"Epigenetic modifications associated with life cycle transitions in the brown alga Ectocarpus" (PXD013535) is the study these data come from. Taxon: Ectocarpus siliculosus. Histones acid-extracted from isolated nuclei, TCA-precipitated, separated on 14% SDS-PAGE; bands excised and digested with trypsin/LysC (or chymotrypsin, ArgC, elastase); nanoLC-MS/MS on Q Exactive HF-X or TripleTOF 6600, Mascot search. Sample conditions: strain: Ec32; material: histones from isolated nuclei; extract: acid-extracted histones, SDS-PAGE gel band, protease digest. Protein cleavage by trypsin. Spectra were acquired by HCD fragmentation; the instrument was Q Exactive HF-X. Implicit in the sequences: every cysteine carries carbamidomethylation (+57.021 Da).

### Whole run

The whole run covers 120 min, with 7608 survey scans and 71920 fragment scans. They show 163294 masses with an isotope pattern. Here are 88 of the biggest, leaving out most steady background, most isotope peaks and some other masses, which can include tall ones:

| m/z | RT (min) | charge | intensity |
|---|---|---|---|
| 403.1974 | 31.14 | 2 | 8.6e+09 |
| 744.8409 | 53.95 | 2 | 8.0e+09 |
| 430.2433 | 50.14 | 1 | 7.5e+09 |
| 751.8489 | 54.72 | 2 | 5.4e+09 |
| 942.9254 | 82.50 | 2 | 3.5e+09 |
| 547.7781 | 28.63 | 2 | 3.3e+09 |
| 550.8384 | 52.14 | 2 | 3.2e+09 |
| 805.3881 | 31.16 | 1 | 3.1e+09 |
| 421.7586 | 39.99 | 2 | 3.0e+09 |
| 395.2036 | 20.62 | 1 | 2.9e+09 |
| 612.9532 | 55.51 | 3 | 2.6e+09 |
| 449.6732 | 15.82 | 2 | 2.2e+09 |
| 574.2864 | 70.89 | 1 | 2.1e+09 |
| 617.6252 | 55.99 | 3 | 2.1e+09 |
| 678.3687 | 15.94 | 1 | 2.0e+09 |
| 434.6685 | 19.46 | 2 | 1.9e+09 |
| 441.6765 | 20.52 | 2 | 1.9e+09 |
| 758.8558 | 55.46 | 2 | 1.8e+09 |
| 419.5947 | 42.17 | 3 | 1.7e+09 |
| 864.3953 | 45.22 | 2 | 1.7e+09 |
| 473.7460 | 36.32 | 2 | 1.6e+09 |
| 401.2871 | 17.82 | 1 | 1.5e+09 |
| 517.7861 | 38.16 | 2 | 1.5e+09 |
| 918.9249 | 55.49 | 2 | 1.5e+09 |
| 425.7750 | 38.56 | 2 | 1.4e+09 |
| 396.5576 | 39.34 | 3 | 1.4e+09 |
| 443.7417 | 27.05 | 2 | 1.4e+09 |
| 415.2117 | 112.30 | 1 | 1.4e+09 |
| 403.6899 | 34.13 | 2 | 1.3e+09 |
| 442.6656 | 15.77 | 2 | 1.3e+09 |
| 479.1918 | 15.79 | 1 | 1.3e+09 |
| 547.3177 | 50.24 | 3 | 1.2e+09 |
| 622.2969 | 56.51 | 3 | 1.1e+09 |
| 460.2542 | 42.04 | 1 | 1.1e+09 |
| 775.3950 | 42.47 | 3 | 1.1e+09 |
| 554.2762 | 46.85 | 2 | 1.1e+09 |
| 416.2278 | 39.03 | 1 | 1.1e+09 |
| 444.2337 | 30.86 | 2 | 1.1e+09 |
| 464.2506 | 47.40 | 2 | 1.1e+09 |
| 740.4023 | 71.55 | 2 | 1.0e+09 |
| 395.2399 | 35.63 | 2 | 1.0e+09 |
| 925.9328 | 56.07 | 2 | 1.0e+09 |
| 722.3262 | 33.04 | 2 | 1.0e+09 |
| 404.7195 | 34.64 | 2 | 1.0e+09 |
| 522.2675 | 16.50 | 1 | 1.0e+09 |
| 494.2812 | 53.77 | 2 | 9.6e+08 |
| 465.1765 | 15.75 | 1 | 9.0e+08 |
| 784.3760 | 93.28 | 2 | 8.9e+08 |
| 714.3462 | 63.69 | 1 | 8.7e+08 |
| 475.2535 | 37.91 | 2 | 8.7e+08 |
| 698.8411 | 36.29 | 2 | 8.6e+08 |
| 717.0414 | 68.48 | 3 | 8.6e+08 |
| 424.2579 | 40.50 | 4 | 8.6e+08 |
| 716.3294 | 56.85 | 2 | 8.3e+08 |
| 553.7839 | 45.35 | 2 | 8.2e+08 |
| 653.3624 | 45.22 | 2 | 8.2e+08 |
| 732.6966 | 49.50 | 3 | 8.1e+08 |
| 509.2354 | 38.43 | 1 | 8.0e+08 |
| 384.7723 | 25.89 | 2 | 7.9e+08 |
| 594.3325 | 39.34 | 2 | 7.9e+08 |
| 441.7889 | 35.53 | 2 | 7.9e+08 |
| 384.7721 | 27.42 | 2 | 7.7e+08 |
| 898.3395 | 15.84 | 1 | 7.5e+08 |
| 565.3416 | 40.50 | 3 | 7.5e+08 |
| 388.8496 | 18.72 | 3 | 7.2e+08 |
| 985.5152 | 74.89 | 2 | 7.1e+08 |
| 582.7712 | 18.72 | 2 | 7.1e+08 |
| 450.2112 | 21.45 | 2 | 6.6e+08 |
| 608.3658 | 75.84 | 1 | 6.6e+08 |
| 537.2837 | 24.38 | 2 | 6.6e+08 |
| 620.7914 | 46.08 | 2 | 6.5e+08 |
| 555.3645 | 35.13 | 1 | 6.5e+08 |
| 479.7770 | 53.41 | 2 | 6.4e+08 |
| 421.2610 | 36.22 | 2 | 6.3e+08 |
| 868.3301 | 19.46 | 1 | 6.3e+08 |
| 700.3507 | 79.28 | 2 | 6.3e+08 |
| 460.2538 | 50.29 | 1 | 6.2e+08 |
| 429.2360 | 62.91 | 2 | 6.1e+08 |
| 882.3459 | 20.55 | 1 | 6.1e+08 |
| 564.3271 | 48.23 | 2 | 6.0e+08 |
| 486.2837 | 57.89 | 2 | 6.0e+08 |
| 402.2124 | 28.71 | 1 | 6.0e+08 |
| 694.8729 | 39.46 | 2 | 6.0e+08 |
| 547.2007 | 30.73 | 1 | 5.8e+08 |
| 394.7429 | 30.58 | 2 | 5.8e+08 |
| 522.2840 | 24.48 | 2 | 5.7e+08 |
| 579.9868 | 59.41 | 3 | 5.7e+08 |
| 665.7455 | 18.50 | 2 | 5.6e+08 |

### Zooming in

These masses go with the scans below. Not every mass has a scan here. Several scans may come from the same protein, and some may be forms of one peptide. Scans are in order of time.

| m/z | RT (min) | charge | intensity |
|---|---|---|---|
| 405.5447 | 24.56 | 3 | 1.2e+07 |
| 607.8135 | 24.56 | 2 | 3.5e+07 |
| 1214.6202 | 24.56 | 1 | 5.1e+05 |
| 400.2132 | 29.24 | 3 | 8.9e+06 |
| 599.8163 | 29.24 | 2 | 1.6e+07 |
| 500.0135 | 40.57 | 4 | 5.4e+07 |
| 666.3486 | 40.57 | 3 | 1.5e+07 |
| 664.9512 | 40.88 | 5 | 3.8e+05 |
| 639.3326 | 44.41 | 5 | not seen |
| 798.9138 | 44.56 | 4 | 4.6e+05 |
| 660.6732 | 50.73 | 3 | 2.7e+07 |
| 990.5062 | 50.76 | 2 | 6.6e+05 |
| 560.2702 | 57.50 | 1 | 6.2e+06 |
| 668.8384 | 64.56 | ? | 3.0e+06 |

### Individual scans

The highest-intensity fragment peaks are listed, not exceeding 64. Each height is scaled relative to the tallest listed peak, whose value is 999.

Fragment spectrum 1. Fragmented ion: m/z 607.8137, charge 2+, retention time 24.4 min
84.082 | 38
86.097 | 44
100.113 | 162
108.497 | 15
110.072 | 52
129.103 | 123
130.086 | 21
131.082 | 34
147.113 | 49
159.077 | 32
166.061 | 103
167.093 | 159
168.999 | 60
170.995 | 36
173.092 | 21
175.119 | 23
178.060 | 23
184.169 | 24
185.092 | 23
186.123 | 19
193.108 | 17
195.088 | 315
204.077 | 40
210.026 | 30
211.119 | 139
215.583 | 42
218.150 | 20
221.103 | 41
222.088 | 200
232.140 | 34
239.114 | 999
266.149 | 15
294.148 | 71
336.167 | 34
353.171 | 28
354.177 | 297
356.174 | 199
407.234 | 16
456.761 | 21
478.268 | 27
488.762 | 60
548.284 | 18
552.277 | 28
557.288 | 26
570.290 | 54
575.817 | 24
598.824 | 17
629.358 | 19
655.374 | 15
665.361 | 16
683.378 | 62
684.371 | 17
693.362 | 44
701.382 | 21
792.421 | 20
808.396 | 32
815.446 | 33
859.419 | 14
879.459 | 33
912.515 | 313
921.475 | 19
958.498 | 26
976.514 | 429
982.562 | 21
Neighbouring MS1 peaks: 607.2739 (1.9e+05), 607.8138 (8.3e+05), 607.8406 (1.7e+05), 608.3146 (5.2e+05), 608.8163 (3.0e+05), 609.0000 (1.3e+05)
Annotation:
y1 147.113
y2 294.148
y3 407.234
y4 478.268
y6 693.362
y7 792.421
y8 879.459
y9 976.514
y9^2 488.762
y10^2 557.288
b2 239.114
b3 336.167
b8 808.396
b9 921.475
y1-H2O 129.103
y1-NH3 130.086
y6-CH4SO 629.358
y9-CH4SO 912.515
y9-H2O 958.498
y9-CH4SO^2 456.761
y10-H2O^2 548.284
b2-H2O 221.103
a2 211.119
prec-CH4SO^2 575.817
PS internal 185.092
PSVSQA internal 570.290
K-NH3 immonium 84.082
L/I immonium 86.097
H immonium 110.072
Top hit: THPSVSQAIM[Oxidation]K (confidence 99%)
From: 60S ribosomal protein L28, putative (Esi_0168_0020, D8LGI5)

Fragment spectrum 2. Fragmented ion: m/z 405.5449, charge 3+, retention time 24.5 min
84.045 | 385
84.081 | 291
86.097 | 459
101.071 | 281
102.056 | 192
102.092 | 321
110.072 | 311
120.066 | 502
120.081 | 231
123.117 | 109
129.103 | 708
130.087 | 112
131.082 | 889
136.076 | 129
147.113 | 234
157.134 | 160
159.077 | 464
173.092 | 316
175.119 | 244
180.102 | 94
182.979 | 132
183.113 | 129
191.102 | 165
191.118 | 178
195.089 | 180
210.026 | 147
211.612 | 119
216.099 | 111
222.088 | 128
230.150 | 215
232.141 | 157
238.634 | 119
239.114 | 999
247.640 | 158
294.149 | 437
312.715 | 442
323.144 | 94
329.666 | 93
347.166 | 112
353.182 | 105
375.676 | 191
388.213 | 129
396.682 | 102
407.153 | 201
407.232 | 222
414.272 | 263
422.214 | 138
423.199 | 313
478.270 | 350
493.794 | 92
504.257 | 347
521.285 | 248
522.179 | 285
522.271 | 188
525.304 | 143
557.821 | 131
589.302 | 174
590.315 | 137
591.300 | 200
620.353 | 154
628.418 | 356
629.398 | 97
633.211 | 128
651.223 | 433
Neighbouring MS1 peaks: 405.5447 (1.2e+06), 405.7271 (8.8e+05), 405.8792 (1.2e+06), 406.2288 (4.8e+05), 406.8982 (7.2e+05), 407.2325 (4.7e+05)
Same neutral mass as scan 1, in a different charge state and at about the same time. The peaks in common include scan 1's b2, y1, y2, y3 and y4.
Annotation:
y1 147.113
y2 294.149
y3 407.232
y4 478.270
b2 239.114
b4 423.199
b5 522.271
y1-H2O 129.103
y1-NH3 130.087
y2-CH4SO 230.150
y4-CH4SO 414.272
y5-NH3 589.302
b5-H2O 504.257
Q-NH3 immonium 84.045
K-NH3 immonium 84.081
L/I immonium 86.097
Q immonium 101.071
H immonium 110.072
Top hit: THPSVSQAIM[Oxidation]K (confidence 99%)
From: 60S ribosomal protein L28, putative (Esi_0168_0020, D8LGI5)

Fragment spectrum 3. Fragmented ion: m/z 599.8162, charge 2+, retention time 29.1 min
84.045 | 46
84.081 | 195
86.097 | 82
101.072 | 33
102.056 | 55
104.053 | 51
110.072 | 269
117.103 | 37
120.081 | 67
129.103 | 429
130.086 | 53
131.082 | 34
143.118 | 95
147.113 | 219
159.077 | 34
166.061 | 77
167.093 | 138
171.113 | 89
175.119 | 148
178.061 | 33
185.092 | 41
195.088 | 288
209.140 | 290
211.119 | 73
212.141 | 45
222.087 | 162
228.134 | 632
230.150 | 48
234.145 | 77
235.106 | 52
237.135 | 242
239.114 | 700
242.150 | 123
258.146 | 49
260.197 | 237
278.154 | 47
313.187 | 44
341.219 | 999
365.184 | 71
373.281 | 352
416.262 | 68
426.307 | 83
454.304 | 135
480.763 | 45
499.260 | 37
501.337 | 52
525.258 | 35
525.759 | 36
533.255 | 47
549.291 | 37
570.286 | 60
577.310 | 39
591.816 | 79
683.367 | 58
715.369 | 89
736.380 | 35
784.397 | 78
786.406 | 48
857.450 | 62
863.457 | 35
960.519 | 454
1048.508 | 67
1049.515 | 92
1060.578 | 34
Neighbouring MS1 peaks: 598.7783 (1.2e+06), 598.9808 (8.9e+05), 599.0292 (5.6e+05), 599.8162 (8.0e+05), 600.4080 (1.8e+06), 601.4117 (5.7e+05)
Against scan 1, the neutral mass is about 16.00 Da lighter. Recurring here: that scan's b2 and y1. Shifted by that mass, divided by the ion's charge: scan 1's y2 to 278.154, y9 to 960.519, y9^2 to 480.763, y10^2 to 549.291.
Annotation:
y1 147.113
y2 278.154
y9 960.519
y9^2 480.763
y10^2 549.291
b2 239.114
y1-H2O 129.103
y1-NH3 130.086
a2 211.119
QAI internal 313.187
PSVSQA internal 570.286
Q-NH3 immonium 84.045
K-NH3 immonium 84.081
L/I immonium 86.097
Q immonium 101.072
M immonium 104.053
H immonium 110.072
Top hit: THPSVSQAIMK (confidence 99%)
From: 60S ribosomal protein L28, putative (Esi_0168_0020, D8LGI5)

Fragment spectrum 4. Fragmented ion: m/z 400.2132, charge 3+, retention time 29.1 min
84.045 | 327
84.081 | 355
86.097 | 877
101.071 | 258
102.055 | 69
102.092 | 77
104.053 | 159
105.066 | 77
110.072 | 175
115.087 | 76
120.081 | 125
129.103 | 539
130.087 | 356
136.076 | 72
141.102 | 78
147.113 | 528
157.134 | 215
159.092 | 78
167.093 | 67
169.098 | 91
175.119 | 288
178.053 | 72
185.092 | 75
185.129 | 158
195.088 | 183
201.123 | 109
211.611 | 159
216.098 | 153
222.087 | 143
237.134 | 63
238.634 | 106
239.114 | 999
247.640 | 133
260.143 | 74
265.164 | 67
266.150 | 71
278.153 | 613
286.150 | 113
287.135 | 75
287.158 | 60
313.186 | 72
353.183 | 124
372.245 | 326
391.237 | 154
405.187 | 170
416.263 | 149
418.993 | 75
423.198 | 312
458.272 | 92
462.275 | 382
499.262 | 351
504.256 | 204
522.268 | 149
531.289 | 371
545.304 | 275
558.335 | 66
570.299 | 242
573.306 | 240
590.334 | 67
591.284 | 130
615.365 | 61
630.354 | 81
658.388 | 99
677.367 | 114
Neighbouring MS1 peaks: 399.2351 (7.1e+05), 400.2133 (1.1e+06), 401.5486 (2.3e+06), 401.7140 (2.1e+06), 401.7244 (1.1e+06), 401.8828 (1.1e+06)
Same neutral mass as scan 3, in a different charge state and at about the same time. The peaks in common include scan 3's b2, y1 and y2.
Annotation:
y1 147.113
y2 278.153
y3 391.237
y4 462.275
y5 590.334
y6 677.367
b2 239.114
b4 423.198
b5 522.268
y1-H2O 129.103
y1-NH3 130.087
y2-H2O 260.143
y5-NH3 573.306
y5-NH3^2 287.158
b4-H2O 405.187
b5-H2O 504.256
b6-H2O 591.284
AI-CO internal 157.134
PS internal 185.092
AI internal 185.129
SQ internal 216.098
SQA internal 287.135
QAI internal 313.186
Q-NH3 immonium 84.045
K-NH3 immonium 84.081
L/I immonium 86.097
Q immonium 101.071
M immonium 104.053
H immonium 110.072
Top hit: THPSVSQAIMK (confidence 99%)
From: 60S ribosomal protein L28, putative (Esi_0168_0020, D8LGI5)

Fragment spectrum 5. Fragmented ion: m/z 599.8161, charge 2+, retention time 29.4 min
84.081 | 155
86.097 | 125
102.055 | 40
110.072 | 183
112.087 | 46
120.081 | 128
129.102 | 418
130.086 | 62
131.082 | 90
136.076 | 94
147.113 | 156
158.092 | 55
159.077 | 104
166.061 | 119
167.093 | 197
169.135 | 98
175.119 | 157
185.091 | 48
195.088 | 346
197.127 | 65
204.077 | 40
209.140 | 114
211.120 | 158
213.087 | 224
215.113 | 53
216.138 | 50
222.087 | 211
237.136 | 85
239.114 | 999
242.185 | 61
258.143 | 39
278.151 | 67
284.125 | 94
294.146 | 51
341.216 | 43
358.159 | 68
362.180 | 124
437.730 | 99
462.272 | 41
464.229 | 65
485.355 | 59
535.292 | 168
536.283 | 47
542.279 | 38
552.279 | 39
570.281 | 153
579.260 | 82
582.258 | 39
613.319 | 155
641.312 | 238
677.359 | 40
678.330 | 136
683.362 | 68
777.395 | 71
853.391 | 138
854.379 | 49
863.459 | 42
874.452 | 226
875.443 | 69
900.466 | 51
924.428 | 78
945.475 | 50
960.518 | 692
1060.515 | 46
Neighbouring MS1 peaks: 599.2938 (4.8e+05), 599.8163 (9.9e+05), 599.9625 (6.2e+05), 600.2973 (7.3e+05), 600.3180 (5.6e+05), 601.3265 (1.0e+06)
The same neutral mass as scan 4, at another charge and at about the same time. Shared peaks include that scan's b2, y1, y2, y4 and y6.
Annotation:
y1 147.113
y2 278.151
y4 462.272
y6 677.359
y8 863.459
y9 960.518
b2 239.114
y1-H2O 129.102
y1-NH3 130.086
a2 211.120
PSVSQA internal 570.281
K-NH3 immonium 84.081
L/I immonium 86.097
H immonium 110.072
Top hit: THPSVSQAIMK (confidence 99%)
From: 60S ribosomal protein L28, putative (Esi_0168_0020, D8LGI5)

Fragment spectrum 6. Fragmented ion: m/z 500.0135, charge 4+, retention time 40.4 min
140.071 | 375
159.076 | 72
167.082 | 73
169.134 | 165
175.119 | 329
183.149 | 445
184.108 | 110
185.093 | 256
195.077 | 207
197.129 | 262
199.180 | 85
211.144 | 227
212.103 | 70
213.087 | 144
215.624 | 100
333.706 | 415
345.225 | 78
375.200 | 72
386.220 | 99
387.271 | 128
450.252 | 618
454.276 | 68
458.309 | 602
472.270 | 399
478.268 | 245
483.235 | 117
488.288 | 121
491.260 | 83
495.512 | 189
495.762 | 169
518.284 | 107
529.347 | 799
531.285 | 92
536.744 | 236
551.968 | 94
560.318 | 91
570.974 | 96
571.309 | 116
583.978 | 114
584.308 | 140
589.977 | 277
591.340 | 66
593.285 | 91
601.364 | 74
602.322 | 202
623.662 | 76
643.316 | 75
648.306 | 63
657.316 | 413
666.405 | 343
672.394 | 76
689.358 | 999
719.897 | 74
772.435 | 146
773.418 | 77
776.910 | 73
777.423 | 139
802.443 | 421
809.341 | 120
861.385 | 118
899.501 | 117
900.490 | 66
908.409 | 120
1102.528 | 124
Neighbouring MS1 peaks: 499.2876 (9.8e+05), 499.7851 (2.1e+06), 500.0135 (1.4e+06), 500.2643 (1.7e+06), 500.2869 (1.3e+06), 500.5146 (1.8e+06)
Annotation:
y1 175.119
y3 387.271
y4 458.309
y5 529.347
y6 666.405
y6^2 333.706
y8^2 454.276
y10^2 560.318
y12^2 719.897
y13^3 518.284
y14^3 551.968
y15^3 570.974
y16^3 589.977
y17^3 623.662
b2-H2O 212.103
b2-NH3 213.087
b8-NH3 861.385
b10-H2O^2 536.744
b11-H2O^2 593.285
b12-H2O^2 657.316
prec-H2O^4 495.512
prec-NH3^4 495.762
TG internal 159.076
y15^3 isotope 571.309
Top hit: QTGGTNYRPDLQHAALVR (confidence 99%)
From: 60S ribosomal protein L28, putative (Esi_0168_0020, D8LGI5)

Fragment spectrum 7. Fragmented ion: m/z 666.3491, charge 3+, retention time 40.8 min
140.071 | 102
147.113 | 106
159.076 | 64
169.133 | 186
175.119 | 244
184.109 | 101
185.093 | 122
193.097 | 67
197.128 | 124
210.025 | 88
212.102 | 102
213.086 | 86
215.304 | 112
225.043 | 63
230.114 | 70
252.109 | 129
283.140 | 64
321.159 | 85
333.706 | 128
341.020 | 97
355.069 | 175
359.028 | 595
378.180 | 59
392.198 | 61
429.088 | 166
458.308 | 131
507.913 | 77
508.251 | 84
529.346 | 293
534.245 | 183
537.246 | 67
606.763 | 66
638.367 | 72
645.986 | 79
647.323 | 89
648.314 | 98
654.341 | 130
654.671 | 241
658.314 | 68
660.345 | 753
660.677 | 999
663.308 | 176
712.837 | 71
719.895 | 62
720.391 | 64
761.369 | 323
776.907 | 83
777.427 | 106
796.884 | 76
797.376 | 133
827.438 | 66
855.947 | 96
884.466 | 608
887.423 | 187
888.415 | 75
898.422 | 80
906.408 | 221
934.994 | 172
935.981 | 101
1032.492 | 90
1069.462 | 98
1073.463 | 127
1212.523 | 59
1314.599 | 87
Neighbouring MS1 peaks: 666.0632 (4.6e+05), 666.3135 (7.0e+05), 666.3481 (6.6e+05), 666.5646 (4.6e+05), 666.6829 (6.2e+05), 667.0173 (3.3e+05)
Same neutral mass as scan 6, in a different charge state and at about the same time. Shared peaks include scan 6's y1, y4, y5, y6^2 and y12^2.
Annotation:
y1 175.119
y4 458.308
y5 529.346
y6^2 333.706
y11^2 638.367
y12^2 719.895
y13^2 776.907
y14^2 827.438
y15^2 855.947
y16^2 884.466
y17^2 934.994
b2 230.114
y7-NH3 777.427
b2-H2O 212.102
b2-NH3 213.086
b10-NH3 1073.463
b10-NH3^2 537.246
b12-NH3 1314.599
b14-H2O^2 761.369
b15-H2O^2 796.884
b15-NH3^2 797.376
prec-H2O^3 660.345
prec-NH3^3 660.677
TG internal 159.076
y12^2 isotope 720.391
Top hit: QTGGTNYRPDLQHAALVR (confidence 99%)
From: 60S ribosomal protein L28, putative (Esi_0168_0020, D8LGI5)

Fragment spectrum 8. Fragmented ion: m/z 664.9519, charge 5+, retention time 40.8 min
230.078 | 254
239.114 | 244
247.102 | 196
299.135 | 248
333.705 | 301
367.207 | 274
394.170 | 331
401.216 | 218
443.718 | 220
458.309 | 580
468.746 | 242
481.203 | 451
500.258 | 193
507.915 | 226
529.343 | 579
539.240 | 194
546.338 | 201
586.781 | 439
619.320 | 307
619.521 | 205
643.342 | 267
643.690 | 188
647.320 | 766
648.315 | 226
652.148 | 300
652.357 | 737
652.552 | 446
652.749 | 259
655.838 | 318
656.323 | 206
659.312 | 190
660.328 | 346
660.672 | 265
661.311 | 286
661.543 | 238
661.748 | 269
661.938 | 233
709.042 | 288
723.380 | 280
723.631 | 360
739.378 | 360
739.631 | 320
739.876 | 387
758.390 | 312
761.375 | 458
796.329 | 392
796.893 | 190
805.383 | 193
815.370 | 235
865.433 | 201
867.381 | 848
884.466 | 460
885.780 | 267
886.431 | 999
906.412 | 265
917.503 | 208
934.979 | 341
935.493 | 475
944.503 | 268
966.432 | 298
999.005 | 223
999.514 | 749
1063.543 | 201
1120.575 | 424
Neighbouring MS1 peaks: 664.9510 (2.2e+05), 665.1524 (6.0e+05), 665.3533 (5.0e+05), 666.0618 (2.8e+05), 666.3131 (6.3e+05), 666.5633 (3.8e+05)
Compared with scan 7, the neutral mass is about 1323.70 Da heavier. The peaks in common include that scan's y4, y5, y6^2, y16^2 and y17^2.
Annotation:
y4 458.309
y5 529.343
y6^2 333.705
y16^2 884.466
y17^2 934.979
y18^2 999.005
y19^3 709.042
b3 367.207
b9^2 468.746
b24^3 885.780
prec-CH4SO^5 652.148
prec-NH3^5 661.543
prec-NH3^5 isotope 661.748
Top hit: KTHPSVSQAIM[Oxidation]KQTGGTNYRPDLQHAALVR (confidence 90%)
From: 60S ribosomal protein L28, putative (Esi_0168_0020, D8LGI5)

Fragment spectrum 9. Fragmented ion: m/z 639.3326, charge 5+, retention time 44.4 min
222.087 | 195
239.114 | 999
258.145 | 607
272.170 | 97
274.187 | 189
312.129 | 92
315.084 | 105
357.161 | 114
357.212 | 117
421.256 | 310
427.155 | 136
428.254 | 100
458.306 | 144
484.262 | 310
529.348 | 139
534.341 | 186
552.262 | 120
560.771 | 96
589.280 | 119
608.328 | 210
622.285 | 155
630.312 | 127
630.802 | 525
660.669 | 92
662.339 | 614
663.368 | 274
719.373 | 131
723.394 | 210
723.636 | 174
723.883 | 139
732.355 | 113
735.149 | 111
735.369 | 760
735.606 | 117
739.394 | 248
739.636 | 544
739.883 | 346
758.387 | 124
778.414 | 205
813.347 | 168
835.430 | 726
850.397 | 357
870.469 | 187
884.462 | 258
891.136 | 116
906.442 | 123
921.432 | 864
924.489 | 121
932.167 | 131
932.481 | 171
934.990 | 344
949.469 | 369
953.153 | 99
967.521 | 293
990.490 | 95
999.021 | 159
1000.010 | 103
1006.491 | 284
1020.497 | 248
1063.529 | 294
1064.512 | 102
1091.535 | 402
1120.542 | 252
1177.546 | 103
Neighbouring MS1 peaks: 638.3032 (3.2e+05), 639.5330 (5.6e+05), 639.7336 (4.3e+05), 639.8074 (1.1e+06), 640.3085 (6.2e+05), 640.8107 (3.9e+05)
Against scan 8, the neutral mass is about 128.10 Da lighter. Recurring here: that scan's y4, y5, y16^2, y17^2 and y18^2. Shifted by that mass: that scan's b3 to 239.114 (b2 here).
Annotation:
y2 274.187
y4 458.306
y5 529.348
y16^2 884.462
y17^2 934.990
y18^2 999.021
y24^3 891.136
y26^3 953.153
b2 239.114
y18-NH3^2 990.490
Top hit: THPSVSQAIM[Oxidation]KQTGGTNYRPDLQHAALVR (confidence 90%)
From: 60S ribosomal protein L28, putative (Esi_0168_0020, D8LGI5)
Another precursor seems to contribute: SVAVADPDGYGVK [z=2] - b3 258.145, b4 357.212, y7 735.369, y8 850.397, y9 921.432, y10 1020.497, y11 1091.535

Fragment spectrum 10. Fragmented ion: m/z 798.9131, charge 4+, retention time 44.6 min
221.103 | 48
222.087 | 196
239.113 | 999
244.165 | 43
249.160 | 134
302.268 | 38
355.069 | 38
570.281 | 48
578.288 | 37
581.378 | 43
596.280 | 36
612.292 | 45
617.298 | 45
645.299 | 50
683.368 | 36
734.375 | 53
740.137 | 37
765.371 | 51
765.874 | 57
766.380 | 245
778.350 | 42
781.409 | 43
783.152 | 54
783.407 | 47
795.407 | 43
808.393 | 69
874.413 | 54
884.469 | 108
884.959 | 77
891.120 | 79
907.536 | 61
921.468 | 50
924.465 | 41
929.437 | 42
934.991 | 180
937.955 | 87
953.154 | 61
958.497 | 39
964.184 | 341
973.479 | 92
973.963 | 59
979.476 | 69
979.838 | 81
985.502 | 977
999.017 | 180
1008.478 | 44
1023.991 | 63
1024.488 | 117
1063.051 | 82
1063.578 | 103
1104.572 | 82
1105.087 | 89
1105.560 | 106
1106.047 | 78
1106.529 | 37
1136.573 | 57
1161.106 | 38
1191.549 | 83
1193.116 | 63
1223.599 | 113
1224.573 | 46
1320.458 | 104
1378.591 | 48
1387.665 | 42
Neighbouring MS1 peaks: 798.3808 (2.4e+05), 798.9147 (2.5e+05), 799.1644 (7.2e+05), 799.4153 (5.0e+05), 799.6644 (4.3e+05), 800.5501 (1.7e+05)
The same neutral mass as scan 9, in a different charge state and at about the same time. Shared peaks include scan 9's b2, y16^2, y17^2, y18^2, y24^3 and y26^3.
Annotation:
y8 907.536
y16^2 884.469
y17^2 934.991
y18^2 999.017
y19^2 1063.051
y20^2 1136.573
y21^2 1193.116
y24^3 891.120
y26^3 953.154
y27^3 985.502
b2 239.113
b8 808.393
b9 921.468
y20-CH4SO^2 1104.572
b2-H2O 221.103
b22-NH3^2 1191.549
PSVSQA internal 570.281
Top hit: THPSVSQAIM[Oxidation]KQTGGTNYRPDLQHAALVR (confidence 90%)
From: 60S ribosomal protein L28, putative (Esi_0168_0020, D8LGI5)

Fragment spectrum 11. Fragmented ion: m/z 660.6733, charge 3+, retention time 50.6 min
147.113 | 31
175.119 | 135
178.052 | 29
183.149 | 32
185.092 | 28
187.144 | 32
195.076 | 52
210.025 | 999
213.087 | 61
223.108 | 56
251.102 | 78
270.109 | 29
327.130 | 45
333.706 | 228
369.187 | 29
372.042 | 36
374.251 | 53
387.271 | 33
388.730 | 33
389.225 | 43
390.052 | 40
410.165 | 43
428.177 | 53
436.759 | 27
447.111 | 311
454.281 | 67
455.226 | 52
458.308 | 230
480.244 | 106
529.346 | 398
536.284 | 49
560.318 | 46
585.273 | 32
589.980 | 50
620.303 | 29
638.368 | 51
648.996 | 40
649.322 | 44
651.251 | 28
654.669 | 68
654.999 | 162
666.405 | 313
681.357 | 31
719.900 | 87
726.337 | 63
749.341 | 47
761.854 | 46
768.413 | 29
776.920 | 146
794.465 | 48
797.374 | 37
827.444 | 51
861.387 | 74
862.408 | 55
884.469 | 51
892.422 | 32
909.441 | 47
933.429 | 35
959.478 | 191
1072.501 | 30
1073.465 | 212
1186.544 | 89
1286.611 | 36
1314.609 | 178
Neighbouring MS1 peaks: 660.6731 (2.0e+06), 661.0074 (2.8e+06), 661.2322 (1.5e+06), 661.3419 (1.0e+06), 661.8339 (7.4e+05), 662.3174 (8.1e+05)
Compared with scan 6, this peptide measures about 17.03 Da lighter. Recurring here: scan 6's y4, y5, y6, y6^2, y8^2, y10^2, y12^2 and y16^3.
Annotation:
y1 175.119
y3 387.271
y4 458.308
y5 529.346
y6 666.405
y6^2 333.706
y7 794.465
y8^2 454.281
y10^2 560.318
y11^2 638.368
y12^2 719.900
y13^2 776.920
y14^2 827.444
y16^2 884.469
y16^3 589.980
b2 213.087
b3 270.109
b4 327.130
b5 428.177
b8 861.387
b10 1073.465
b11 1186.544
b12 1314.609
b13^2 726.337
b14^2 761.854
b15^2 797.374
y7-NH3^2 389.225
y13-NH3^2 768.413
b2-H2O 195.076
b5-H2O 410.165
a2 185.092
a12 1286.611
prec-H2O^3 654.669
prec-NH3^3 654.999
RPD internal 369.187
Top hit: [Gln->pyro-Glu]-QTGGTNYRPDLQHAALVR (confidence 99%)
From: 60S ribosomal protein L28, putative (Esi_0168_0020, D8LGI5)

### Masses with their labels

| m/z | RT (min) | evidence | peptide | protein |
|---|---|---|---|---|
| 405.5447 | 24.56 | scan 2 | THPSVSQAIM[Oxidation]K | 60S ribosomal protein L28, putative (D8LGI5) |
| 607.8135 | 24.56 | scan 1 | THPSVSQAIM[Oxidation]K | 60S ribosomal protein L28, putative (D8LGI5) |
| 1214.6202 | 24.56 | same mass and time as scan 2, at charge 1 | THPSVSQAIM[Oxidation]K | 60S ribosomal protein L28, putative (D8LGI5) |
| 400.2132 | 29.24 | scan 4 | THPSVSQAIMK | 60S ribosomal protein L28, putative (D8LGI5) |
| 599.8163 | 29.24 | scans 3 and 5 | THPSVSQAIMK | 60S ribosomal protein L28, putative (D8LGI5) |
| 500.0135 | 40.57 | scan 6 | QTGGTNYRPDLQHAALVR | 60S ribosomal protein L28, putative (D8LGI5) |
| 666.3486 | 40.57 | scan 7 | QTGGTNYRPDLQHAALVR | 60S ribosomal protein L28, putative (D8LGI5) |
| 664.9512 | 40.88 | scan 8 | KTHPSVSQAIM[Oxidation]KQTGGTNYRPDLQHAALVR | 60S ribosomal protein L28, putative (D8LGI5) |
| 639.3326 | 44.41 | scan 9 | THPSVSQAIM[Oxidation]KQTGGTNYRPDLQHAALVR | 60S ribosomal protein L28, putative (D8LGI5) |
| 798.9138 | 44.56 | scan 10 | THPSVSQAIM[Oxidation]KQTGGTNYRPDLQHAALVR | 60S ribosomal protein L28, putative (D8LGI5) |
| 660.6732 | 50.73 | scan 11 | [Gln->pyro-Glu]-QTGGTNYRPDLQHAALVR | 60S ribosomal protein L28, putative (D8LGI5) |
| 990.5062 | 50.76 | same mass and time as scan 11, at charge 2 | [Gln->pyro-Glu]-QTGGTNYRPDLQHAALVR | 60S ribosomal protein L28, putative (D8LGI5) |
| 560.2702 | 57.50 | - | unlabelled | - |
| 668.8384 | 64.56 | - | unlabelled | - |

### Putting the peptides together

- Scans 1, 2, 3, 4, 5, 6, 7, 8, 9, 10 and 11: 4 peptides of 60S ribosomal protein L28, putative (Esi_0168_0020, D8LGI5). These scans cover residues 97-126 of its 157 residues.